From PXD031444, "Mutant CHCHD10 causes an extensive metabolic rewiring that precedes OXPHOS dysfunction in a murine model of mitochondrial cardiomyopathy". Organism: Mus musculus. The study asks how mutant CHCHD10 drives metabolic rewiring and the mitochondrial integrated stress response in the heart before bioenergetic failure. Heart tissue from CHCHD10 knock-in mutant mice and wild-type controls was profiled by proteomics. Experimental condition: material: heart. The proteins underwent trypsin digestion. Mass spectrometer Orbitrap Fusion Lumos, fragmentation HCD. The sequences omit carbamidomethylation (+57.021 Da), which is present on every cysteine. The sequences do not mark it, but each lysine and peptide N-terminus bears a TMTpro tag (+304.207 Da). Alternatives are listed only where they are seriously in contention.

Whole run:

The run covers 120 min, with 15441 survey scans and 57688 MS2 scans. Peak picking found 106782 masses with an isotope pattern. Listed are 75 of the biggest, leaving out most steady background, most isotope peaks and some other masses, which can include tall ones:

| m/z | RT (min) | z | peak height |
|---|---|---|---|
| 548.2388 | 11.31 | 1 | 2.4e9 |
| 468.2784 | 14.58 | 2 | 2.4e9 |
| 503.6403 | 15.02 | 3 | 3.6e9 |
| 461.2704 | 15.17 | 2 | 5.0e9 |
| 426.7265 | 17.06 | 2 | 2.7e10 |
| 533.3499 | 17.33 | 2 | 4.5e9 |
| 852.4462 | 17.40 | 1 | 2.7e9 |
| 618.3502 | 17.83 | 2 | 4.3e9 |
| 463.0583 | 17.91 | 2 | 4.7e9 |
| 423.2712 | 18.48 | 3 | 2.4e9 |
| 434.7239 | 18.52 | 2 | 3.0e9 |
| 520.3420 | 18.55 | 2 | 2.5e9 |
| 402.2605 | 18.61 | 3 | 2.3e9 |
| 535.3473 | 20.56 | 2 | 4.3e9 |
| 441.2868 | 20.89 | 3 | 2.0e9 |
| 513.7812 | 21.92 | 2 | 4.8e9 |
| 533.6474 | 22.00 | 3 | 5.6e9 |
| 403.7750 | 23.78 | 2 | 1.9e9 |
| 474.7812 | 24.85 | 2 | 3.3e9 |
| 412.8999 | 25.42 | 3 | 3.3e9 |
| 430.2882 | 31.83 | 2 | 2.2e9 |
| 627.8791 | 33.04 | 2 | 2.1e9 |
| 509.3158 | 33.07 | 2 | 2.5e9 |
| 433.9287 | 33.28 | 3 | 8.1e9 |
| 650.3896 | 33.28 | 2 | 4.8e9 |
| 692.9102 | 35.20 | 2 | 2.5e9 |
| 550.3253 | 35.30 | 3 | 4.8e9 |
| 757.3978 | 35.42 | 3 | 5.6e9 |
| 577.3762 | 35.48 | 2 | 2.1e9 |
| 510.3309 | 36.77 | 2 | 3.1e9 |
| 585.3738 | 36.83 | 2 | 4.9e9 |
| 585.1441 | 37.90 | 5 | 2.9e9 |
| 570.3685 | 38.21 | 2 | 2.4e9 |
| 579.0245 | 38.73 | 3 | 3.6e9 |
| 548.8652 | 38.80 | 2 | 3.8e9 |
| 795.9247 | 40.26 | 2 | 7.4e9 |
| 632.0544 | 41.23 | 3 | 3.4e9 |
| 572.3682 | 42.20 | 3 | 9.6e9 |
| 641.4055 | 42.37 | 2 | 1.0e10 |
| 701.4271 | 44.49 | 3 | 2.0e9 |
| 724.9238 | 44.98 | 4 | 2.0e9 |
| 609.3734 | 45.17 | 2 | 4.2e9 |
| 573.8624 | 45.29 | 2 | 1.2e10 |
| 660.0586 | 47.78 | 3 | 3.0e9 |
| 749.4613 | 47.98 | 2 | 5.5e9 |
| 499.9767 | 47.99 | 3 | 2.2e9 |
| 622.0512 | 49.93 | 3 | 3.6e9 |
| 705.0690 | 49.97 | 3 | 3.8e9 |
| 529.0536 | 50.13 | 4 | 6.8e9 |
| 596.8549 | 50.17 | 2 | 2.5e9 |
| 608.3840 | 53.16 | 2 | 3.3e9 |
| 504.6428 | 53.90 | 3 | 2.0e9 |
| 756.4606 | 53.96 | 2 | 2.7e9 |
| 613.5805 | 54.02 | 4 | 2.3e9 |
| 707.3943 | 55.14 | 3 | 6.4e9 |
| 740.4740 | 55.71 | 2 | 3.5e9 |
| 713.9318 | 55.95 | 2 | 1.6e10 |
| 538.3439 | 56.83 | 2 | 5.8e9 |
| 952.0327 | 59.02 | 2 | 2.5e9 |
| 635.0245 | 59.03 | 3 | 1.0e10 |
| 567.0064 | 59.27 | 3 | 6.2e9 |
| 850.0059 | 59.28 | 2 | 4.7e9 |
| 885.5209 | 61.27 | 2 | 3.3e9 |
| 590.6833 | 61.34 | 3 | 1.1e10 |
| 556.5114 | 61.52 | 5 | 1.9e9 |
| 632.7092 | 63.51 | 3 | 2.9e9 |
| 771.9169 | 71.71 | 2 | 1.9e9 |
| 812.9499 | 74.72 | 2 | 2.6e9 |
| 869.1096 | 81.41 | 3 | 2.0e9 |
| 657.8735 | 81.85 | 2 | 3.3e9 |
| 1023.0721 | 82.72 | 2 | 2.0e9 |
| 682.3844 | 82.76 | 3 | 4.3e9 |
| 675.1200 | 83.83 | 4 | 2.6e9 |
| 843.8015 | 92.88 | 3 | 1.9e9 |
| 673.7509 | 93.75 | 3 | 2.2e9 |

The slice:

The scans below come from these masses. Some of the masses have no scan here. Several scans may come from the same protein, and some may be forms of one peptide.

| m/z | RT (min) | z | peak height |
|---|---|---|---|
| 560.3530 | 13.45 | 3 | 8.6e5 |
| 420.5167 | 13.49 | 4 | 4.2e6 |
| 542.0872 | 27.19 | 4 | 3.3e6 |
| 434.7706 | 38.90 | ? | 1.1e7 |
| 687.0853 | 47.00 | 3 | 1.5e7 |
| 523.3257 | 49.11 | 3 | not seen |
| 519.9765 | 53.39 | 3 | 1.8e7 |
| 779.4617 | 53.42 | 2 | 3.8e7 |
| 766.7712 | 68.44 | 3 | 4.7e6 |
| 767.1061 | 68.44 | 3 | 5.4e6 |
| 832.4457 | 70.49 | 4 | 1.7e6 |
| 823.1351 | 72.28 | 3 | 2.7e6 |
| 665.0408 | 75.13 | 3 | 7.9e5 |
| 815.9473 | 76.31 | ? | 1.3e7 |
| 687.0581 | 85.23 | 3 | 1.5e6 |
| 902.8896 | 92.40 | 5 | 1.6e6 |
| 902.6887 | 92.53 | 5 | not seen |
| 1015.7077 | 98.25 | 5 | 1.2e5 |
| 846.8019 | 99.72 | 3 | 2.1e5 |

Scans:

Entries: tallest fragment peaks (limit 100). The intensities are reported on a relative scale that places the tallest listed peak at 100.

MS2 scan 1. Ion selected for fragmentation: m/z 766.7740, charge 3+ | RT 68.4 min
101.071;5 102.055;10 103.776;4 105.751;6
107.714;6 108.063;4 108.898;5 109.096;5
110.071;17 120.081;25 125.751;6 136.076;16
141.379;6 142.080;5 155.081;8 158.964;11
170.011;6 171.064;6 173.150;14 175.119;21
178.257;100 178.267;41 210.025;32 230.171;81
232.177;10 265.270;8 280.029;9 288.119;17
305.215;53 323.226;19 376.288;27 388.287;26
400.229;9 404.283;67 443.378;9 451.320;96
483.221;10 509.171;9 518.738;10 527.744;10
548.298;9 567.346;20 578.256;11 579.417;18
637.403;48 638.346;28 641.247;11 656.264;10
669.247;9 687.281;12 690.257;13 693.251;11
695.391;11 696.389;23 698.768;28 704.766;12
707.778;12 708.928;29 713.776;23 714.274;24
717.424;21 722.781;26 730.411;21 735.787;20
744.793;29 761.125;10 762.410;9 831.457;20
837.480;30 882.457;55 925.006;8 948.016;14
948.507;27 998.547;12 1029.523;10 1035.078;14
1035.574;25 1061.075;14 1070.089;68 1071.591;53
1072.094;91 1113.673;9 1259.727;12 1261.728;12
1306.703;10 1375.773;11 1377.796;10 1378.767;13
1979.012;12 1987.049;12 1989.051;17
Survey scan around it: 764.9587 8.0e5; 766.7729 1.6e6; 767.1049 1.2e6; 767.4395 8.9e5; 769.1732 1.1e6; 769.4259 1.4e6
Matched peaks: 451.320 y1, 637.403 y2, 837.480 y4, 708.928 y6++, 948.016 y10++, 404.283 b1, 567.346 b2, 696.389 b3, 882.457 b5, 1029.523 b6, 831.457 b9++, 376.288 a1, 102.055 immonium E, 120.081 immonium F, 136.076 immonium Y, 305.215 whole tag
Candidate: VYEADFKAEWK
Certainty: 99%

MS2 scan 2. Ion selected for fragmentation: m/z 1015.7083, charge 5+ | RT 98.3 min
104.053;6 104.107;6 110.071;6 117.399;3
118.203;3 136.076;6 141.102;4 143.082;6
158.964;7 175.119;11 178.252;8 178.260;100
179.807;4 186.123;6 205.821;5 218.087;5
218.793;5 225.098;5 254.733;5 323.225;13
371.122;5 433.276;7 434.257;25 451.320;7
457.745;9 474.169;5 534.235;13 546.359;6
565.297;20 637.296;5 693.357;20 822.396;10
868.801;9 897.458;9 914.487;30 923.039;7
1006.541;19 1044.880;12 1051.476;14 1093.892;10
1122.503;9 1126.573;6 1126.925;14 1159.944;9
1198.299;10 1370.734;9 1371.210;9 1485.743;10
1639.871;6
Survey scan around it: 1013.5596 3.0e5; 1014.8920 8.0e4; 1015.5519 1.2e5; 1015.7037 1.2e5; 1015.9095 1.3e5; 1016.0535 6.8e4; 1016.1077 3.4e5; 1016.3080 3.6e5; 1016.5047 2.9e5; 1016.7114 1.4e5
Matched peaks: no assignments
Candidate: unassigned

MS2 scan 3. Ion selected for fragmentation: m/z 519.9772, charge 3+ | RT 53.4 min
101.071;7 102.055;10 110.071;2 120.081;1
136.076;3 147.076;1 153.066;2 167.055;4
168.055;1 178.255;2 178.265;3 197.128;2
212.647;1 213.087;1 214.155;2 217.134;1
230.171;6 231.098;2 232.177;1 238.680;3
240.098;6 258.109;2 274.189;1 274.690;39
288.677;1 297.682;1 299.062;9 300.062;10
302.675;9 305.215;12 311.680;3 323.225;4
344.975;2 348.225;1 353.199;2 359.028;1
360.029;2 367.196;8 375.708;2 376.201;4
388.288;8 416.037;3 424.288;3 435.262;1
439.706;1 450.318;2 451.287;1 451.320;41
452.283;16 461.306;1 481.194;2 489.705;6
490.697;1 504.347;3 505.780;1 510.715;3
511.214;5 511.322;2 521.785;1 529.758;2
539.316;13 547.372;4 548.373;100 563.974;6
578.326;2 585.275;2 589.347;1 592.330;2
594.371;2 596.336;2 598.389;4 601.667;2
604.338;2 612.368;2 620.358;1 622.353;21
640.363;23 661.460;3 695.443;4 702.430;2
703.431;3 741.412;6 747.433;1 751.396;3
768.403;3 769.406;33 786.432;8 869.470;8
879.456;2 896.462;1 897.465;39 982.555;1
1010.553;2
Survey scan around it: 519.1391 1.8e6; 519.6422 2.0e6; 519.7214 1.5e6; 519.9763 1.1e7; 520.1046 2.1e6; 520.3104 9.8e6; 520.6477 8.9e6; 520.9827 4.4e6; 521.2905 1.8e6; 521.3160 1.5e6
Matched peaks: 451.320 y1, 548.373 y2, 274.690 y2++, 661.460 y3, 452.283 b1, 539.316 b2, 640.363 b3, 769.406 b4, 897.465 b5, 1010.553 b6, 622.353 b3-H2O, 751.396 b4-H2O, 879.456 b5-H2O, 424.288 a1, 511.322 a2, 612.368 a3, 741.412 a4, 869.470 a5, 982.555 a6, 213.087 internal-TE-H2O, 231.098 internal-TE, 240.098 internal-EQ-H2O, 258.109 internal-EQ, 101.071 immonium Q, 102.055 immonium E, 120.081 immonium F, 305.215 whole tag
Candidate: FSTEQLPK
Certainty: 99%

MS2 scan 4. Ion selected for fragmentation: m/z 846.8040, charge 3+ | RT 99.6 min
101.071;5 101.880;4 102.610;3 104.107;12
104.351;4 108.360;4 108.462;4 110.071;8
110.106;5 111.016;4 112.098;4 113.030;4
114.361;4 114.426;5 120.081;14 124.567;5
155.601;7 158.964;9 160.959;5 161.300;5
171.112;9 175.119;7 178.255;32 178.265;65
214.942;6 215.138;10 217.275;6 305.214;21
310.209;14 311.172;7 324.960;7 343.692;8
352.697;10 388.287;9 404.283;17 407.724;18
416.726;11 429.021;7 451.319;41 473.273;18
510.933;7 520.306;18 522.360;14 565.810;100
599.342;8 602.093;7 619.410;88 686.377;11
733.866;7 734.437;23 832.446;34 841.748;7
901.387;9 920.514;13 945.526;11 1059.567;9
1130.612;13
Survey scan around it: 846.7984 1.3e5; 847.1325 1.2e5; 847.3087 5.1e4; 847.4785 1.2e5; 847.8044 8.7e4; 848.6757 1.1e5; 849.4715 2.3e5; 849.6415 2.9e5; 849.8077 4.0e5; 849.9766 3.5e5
Matched peaks: 451.319 y1, 522.360 y2, 619.410 y3, 310.209 y3++, 734.437 y4, 920.514 y5, 520.306 b2, 832.446 b5, 945.526 b6, 1059.567 b7, 1130.612 b8, 599.342 b3-H2O, 686.377 b4-H2O, 101.071 immonium Q, 120.081 immonium F, 305.214 whole tag
Candidate: TNPSQLNAVEFLWDPAK
Certainty: 99%

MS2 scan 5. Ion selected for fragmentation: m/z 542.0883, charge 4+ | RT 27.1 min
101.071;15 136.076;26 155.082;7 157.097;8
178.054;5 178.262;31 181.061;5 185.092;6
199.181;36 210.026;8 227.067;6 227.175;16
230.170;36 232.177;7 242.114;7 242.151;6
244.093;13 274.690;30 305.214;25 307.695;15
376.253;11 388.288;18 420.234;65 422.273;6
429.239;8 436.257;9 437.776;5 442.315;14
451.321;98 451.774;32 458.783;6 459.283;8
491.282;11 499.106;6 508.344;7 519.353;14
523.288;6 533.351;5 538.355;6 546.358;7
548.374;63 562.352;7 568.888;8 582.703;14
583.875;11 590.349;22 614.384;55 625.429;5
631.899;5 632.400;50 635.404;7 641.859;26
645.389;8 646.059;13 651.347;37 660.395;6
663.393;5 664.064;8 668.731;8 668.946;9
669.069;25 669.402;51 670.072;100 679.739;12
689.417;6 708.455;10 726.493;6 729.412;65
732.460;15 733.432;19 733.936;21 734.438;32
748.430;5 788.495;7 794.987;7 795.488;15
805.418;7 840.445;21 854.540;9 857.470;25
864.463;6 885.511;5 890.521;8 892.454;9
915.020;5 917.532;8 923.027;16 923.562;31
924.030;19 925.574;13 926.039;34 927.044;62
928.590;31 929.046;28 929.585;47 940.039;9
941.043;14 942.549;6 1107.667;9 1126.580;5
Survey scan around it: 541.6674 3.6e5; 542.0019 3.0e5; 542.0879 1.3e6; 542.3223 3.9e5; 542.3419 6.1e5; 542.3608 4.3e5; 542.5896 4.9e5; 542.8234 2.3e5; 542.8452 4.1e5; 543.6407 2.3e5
Matched peaks: 451.321 y1, 442.315 y2++, 583.875 y5++, 632.400 y6++, 788.495 y9++, 582.703 y11+++, 491.282 b2, 590.349 b3, 689.417 b4, 451.774 b6++, 641.859 b10++, 885.511 b6-NH3, 562.352 a3, 305.214 whole tag
Candidate: DAVVGRPPADKK
Certainty: 99%

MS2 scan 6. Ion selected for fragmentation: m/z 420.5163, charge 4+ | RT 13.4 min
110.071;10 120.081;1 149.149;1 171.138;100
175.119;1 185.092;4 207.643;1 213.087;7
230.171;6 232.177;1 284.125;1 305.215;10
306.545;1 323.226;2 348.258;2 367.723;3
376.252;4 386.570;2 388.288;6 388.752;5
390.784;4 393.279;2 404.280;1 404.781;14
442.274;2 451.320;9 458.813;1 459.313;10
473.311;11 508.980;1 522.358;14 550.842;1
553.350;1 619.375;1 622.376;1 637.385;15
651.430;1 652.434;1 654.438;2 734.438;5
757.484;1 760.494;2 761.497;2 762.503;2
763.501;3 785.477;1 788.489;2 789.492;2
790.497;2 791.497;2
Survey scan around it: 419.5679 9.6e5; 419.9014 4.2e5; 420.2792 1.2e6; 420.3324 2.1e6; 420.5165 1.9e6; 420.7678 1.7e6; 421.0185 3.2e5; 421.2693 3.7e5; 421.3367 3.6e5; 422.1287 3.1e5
Matched peaks: 451.320 y1, 522.358 y2, 637.385 y3, 734.438 y4, 367.723 y4++, 376.252 b1, 404.781 b2++, 473.311 b3++, 386.570 b5+++, 619.375 y3-H2O, 348.258 a1, 284.125 internal-PDA, 110.071 immonium H, 305.215 whole tag
Candidate: AKHPDAK
Certainty: 99%

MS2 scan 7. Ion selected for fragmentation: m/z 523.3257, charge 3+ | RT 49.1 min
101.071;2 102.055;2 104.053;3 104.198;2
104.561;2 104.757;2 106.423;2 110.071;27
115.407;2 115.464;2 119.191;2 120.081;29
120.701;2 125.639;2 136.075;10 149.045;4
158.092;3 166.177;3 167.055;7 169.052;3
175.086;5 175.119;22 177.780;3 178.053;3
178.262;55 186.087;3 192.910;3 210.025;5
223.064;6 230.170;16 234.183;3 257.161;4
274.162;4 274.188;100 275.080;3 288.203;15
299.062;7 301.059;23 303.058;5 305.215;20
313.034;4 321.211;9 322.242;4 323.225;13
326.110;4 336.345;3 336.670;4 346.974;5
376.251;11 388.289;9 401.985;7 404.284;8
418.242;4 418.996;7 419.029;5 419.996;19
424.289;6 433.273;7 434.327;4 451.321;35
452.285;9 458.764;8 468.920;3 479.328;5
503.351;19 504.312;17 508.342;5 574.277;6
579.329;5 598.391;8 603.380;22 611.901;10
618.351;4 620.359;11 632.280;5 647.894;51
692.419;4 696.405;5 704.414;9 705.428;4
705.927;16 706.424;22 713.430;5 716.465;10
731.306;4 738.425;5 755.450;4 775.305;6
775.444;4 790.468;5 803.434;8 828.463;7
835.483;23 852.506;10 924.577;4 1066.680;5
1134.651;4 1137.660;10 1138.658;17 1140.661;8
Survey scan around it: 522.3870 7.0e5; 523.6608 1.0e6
Matched peaks: 175.119 y1, 274.188 y2, 755.450 y6, 852.506 y7, 376.251 b1, 504.312 b2, 603.380 b3, 716.465 b4, 647.894 b9++, 158.092 y1-NH3, 257.161 y2-NH3, 738.425 y6-NH3, 835.483 y7-NH3, 418.242 y7-NH3++, 579.329 internal-PPLRD, 101.071 immonium Q, 305.215 whole tag
Candidate: AQVLPPLRDVR
Certainty: 99%

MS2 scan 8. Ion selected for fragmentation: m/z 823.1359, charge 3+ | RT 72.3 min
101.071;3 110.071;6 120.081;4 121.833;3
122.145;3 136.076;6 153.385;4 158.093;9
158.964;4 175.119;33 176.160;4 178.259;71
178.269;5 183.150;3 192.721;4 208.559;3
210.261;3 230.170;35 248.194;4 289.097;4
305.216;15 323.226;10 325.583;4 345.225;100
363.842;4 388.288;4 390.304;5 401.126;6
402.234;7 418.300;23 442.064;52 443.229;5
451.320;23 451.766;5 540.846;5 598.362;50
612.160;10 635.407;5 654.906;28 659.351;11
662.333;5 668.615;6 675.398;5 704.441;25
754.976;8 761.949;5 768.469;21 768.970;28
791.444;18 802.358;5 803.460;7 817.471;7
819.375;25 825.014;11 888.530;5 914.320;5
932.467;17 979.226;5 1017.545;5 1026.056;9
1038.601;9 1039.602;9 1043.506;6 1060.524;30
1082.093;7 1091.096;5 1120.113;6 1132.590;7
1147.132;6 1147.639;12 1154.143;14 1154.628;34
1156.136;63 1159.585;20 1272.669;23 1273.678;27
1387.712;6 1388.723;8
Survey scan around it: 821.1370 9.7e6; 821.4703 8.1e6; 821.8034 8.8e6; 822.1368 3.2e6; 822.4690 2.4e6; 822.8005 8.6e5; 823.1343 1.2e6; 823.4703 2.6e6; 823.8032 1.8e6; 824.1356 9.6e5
Matched peaks: 175.119 y1, 345.225 y3, 659.351 y7, 819.375 y8, 932.467 y9, 1060.524 y10, 1159.585 y11, 1272.669 y12, 1387.712 y13, 418.300 b1, 540.846 b4++, 598.362 b5++, 654.906 b6++, 704.441 b7++, 768.469 b8++, 825.014 b9++, 1147.132 b16++, 158.093 y1-NH3, 443.229 y4-NH3, 802.358 y8-NH3, 1043.506 y10-NH3, 1082.093 b15-NH3++, 390.304 a1, 817.471 precursor-NH3+++, 289.097 internal-CGA, 101.071 immonium Q, 305.216 whole tag, 768.970 b8++ iso1, 1147.639 b16++ iso1, 1273.678 y12 iso1, 1388.723 y13 iso1
Candidate: LTKEDLVQICGAADGIR
Certainty: 99%

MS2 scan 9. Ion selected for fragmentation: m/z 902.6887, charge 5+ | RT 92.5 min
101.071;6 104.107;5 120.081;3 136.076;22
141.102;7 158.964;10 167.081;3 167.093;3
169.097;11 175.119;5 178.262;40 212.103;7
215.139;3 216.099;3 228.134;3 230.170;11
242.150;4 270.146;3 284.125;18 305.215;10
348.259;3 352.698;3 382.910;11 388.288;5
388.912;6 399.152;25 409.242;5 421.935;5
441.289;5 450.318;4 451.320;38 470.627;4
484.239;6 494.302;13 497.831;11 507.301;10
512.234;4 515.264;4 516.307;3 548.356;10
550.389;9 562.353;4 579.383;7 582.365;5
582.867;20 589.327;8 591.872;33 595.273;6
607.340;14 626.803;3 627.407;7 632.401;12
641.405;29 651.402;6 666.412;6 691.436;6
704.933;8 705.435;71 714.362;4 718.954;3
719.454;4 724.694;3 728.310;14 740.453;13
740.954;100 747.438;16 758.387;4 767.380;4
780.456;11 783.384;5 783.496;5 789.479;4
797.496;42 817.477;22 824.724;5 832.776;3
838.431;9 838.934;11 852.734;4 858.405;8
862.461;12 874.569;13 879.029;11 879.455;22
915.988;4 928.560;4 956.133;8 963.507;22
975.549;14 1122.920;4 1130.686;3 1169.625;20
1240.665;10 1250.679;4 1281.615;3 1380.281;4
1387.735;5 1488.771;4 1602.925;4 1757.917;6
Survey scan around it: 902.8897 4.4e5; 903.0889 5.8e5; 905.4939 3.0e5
Matched peaks: 451.320 y1, 579.383 y2, 666.412 y3, 780.456 y4, 607.340 b4, 817.477 b6, 1130.686 b9, 1122.920 b27+++, 562.353 y2-NH3, 589.327 b4-H2O, 1250.679 b19-H2O++, 789.479 a6, 101.071 immonium Q, 120.081 immonium F, 136.076 immonium Y, 305.215 whole tag
Candidate: GASSPLITVFTDDKGAYSVGPLHSDLEYTVNSQK
Certainty: 60%

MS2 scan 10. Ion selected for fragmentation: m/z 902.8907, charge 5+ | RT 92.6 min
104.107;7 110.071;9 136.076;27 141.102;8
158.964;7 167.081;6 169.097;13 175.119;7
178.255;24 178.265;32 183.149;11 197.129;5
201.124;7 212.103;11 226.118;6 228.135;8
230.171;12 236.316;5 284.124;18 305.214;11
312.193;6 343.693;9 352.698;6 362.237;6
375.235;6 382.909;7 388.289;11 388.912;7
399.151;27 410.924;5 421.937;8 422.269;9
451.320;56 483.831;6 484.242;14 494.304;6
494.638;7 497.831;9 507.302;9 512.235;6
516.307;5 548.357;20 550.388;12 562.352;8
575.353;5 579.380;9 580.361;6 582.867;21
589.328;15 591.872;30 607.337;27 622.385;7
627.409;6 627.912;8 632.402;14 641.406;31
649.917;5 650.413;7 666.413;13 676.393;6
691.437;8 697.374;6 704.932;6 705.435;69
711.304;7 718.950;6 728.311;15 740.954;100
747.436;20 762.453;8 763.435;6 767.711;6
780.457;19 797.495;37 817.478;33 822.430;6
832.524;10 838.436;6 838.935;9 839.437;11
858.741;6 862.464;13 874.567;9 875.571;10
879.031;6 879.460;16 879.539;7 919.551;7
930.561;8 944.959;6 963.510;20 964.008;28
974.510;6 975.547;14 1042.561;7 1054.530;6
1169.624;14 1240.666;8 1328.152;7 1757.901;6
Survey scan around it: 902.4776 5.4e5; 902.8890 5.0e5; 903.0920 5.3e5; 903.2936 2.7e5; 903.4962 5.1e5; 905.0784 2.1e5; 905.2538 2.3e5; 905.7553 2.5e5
Matched peaks: 451.320 y1, 579.380 y2, 666.413 y3, 780.457 y4, 362.237 b1, 607.337 b4, 817.478 b6, 930.561 b7, 562.352 y2-NH3, 762.453 y4-H2O, 763.435 y4-NH3, 589.328 b4-H2O, 110.071 immonium H, 136.076 immonium Y, 305.214 whole tag
Candidate: GASSPLITVFTDDKGAYSVGPLHSDLEYTVNSQK with an M+1 precursor
Certainty: 90%

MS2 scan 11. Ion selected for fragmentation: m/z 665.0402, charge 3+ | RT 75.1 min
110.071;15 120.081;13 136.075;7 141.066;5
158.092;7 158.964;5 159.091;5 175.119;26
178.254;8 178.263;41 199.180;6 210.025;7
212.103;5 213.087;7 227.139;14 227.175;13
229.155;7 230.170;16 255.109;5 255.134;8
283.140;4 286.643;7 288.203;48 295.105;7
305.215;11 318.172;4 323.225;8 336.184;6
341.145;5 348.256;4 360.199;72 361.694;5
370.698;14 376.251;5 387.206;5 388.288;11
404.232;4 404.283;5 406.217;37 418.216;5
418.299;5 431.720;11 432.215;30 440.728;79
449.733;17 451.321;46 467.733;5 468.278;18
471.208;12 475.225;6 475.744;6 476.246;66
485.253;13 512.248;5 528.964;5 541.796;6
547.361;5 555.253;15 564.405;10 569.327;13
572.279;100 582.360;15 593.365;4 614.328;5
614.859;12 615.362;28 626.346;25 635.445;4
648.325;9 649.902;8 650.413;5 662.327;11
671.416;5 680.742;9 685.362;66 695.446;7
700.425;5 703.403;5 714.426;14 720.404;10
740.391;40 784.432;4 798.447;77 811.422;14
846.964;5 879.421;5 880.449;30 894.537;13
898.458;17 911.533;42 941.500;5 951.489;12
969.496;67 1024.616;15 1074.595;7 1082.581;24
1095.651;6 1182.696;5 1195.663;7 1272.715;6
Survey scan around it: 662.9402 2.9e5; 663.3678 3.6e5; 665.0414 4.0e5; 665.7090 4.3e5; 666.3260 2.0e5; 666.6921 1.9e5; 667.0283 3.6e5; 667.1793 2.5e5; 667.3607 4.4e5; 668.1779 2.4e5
Matched peaks: 175.119 y1, 360.199 y3, 475.225 y4, 572.279 y5, 286.643 y5++, 685.362 y6, 798.447 y7, 911.533 y8, 1024.616 y9, 1095.651 y10, 468.278 b1, 569.327 b2, 626.346 b3, 740.391 b4, 811.422 b5, 898.458 b6, 969.496 b7, 1082.581 b8, 1195.663 b9, 158.092 y1-NH3, 555.253 y5-NH3, 880.449 b6-H2O, 951.489 b7-H2O, 941.500 a7, 199.180 internal-LL-CO, 213.087 internal-PD, 227.175 internal-LL, 341.145 internal-PDQ, 136.075 immonium Y, 305.215 whole tag
Candidate: YTGNASALLILPDQGR
Certainty: 99%

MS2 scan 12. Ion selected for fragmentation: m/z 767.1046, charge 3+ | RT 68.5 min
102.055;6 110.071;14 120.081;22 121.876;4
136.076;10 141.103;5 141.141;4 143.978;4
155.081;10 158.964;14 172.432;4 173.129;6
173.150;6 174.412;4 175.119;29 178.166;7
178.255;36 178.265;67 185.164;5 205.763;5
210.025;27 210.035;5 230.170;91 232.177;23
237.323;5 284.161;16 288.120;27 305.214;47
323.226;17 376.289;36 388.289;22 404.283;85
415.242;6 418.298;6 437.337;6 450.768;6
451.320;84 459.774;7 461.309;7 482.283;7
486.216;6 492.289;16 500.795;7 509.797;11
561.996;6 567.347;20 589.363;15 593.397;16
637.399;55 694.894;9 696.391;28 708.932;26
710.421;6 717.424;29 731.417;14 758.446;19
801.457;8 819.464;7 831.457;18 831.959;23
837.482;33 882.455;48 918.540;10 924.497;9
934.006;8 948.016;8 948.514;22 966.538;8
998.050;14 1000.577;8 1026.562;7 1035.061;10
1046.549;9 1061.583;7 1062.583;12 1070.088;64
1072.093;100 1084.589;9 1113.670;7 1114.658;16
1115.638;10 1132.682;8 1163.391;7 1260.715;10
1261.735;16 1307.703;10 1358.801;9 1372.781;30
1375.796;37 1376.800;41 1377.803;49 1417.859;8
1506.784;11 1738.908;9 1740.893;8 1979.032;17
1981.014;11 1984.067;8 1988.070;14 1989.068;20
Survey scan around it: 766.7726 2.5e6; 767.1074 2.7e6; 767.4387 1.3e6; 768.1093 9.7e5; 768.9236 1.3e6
Matched peaks: 451.320 y1, 637.399 y2, 837.482 y4, 708.932 y6++, 948.016 y10++, 404.283 b1, 567.347 b2, 696.391 b3, 882.455 b5, 731.417 b7++, 831.457 b9++, 924.497 b10++, 819.464 y4-H2O, 376.289 a1, 102.055 immonium E, 120.081 immonium F, 136.076 immonium Y, 305.214 whole tag, 831.959 b9++ iso1, 948.514 y10++ iso1
Candidate: VYEADFKAEWK with an M+1 precursor
Certainty: 99%

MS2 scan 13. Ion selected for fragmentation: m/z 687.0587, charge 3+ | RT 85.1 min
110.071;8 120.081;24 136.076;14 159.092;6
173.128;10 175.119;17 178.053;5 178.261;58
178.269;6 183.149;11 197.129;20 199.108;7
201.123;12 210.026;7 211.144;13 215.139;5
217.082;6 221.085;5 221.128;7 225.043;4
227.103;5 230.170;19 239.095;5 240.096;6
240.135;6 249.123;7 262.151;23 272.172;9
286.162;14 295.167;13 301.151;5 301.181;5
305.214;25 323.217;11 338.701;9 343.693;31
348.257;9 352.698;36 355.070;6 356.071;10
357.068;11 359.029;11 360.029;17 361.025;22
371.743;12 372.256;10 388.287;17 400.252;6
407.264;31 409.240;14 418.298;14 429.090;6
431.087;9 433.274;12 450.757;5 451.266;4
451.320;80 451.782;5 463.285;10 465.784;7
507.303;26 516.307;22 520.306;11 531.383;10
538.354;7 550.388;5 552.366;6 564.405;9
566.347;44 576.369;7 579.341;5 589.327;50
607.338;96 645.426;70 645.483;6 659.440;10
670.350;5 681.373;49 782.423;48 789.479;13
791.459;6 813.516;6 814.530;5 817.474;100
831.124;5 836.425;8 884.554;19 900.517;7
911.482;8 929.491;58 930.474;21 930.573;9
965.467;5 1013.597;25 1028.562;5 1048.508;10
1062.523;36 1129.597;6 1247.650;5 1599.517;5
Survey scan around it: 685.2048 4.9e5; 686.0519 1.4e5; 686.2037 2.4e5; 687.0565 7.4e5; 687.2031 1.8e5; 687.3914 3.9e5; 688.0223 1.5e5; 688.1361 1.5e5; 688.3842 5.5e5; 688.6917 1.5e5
Matched peaks: 451.320 y1, 566.347 y2, 681.373 y3, 782.423 y4, 929.491 y5, 1028.562 y6, 1129.597 y7, 433.274 b2, 520.306 b3, 607.338 b4, 817.474 b6, 911.482 y5-H2O, 589.327 b4-H2O, 1013.597 b8-H2O, 579.341 a4, 789.479 a6, 120.081 immonium F, 305.214 whole tag
Candidate: GASSPLITVFTDDK
Certainty: 99%

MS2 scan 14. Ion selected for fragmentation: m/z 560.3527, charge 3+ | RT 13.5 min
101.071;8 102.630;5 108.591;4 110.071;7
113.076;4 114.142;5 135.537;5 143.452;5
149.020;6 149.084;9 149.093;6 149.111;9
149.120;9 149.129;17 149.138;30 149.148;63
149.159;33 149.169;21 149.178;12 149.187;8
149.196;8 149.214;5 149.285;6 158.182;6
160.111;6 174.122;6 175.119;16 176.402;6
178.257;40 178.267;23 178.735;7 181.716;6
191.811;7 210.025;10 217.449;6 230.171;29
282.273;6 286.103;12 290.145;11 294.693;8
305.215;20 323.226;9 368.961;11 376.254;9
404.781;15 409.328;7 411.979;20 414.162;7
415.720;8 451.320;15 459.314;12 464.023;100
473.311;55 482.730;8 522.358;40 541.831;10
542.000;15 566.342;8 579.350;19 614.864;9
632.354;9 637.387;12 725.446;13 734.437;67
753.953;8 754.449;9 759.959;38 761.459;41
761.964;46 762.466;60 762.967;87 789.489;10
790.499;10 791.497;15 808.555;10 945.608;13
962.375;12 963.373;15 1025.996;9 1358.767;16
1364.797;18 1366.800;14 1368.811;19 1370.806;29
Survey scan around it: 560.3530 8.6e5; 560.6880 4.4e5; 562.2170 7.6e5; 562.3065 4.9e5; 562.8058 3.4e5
The same neutral mass as scan 6, at another charge and at about the same time. Recurring here: that scan's b1, b2++, b3++, y1, y2, y3 and y4.
Matched peaks: 451.320 y1, 522.358 y2, 637.387 y3, 734.437 y4, 376.254 b1, 808.555 b2, 404.781 b2++, 945.608 b3, 473.311 b3++, 579.350 b5++, 614.864 b6++, 110.071 immonium H, 305.215 whole tag
Candidate: AKHPDAK
Certainty: 99%

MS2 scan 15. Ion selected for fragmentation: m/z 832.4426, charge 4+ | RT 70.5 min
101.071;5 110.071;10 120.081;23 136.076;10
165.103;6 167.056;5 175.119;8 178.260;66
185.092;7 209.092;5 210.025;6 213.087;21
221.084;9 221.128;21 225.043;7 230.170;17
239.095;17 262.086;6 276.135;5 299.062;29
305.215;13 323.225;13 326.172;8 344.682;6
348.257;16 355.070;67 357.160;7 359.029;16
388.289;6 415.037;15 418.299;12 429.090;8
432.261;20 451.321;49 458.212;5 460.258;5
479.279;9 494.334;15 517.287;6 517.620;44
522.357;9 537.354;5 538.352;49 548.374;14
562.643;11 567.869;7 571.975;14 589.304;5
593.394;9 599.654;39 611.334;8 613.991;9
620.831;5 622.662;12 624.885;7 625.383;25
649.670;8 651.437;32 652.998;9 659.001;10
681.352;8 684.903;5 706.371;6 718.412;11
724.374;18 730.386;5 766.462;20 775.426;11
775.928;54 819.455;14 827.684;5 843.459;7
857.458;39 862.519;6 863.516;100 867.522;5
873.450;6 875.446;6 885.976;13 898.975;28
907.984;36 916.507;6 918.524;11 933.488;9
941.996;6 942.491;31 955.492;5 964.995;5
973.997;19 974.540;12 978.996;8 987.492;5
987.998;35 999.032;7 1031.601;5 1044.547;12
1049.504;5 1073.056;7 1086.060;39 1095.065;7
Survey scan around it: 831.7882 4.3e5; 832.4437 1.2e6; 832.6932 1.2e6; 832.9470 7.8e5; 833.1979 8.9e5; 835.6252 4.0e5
Matched peaks: 451.321 y1, 538.352 y2, 651.437 y3, 766.462 y4, 863.516 y5, 432.261 y5++, 418.299 b1, 494.334 b3++, 567.869 b4++, 625.383 b5++, 718.412 b7++, 479.279 b7+++, 775.928 b8++, 517.620 b8+++, 857.458 b9++, 571.975 b9+++, 907.984 b10++, 987.998 b11++, 659.001 b11+++, 1044.547 b12++, 1095.065 b13++, 730.386 b13+++, 974.540 y6-NH3, 898.975 b10-H2O++, 978.996 b11-H2O++, 1086.060 b13-H2O++, 185.092 internal-PD-CO, 213.087 internal-PD, 262.086 internal-TC, 276.135 internal-FQ, 326.172 internal-PDL, 101.071 immonium Q, 110.071 immonium H, 120.081 immonium F, 136.076 immonium Y, 305.215 whole tag
Candidate: IKHFDGEDYTCITFQPDLSK
Certainty: 99%

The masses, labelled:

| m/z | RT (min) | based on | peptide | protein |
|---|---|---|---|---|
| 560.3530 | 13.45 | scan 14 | AKHPDAK | Tfam |
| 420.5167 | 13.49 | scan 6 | AKHPDAK | Tfam |
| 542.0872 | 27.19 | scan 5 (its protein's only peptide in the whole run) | DAVVGRPPADKK | Atl3 (rests on one peptide) |
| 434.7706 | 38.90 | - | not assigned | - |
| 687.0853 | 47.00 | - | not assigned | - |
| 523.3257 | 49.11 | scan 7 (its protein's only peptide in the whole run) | AQVLPPLRDVR | Ric8a (rests on one peptide) |
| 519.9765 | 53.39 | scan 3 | FSTEQLPK | Tfam |
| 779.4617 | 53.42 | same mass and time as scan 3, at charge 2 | FSTEQLPK | Tfam |
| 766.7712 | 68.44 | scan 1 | VYEADFKAEWK | Tfam |
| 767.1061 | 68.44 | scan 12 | VYEADFKAEWK with an M+1 precursor | Tfam |
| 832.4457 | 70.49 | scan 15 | IKHFDGEDYTCITFQPDLSK | Top2b |
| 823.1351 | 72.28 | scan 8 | LTKEDLVQICGAADGIR | Ubp1 |
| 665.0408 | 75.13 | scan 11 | YTGNASALLILPDQGR | Serpina3k |
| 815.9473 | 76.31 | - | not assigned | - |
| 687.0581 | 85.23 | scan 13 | GASSPLITVFTDDK | Nomo1 |
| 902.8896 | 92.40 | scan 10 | GASSPLITVFTDDKGAYSVGPLHSDLEYTVNSQK with an M+1 precursor | Nomo1 |
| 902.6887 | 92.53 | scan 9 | GASSPLITVFTDDKGAYSVGPLHSDLEYTVNSQK (uncertain) | Nomo1, if the peptide is right |
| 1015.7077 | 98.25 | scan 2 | not assigned | - |
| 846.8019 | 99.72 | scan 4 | TNPSQLNAVEFLWDPAK | Ubp1 |

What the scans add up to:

- Scans 1, 3, 6, 12 and 14: 3 peptides of Transcription factor A, mitochondrial (Tfam, P40630). These scans cover residues 59-66, 69-75 and 97-107 of its 243 residues.
- Scans 4 and 8: 2 peptides of Upstream-binding protein 1 (Ubp1, Q811S7). These scans cover residues 162-178 and 400-416 of its 540 residues.
- Scans 10 and 13: 2 peptides of BOS complex subunit NOMO1 (Nomo1, Q6GQT9). These scans cover residues 814-847 of its 1214 residues. Scan 9 may belong here too.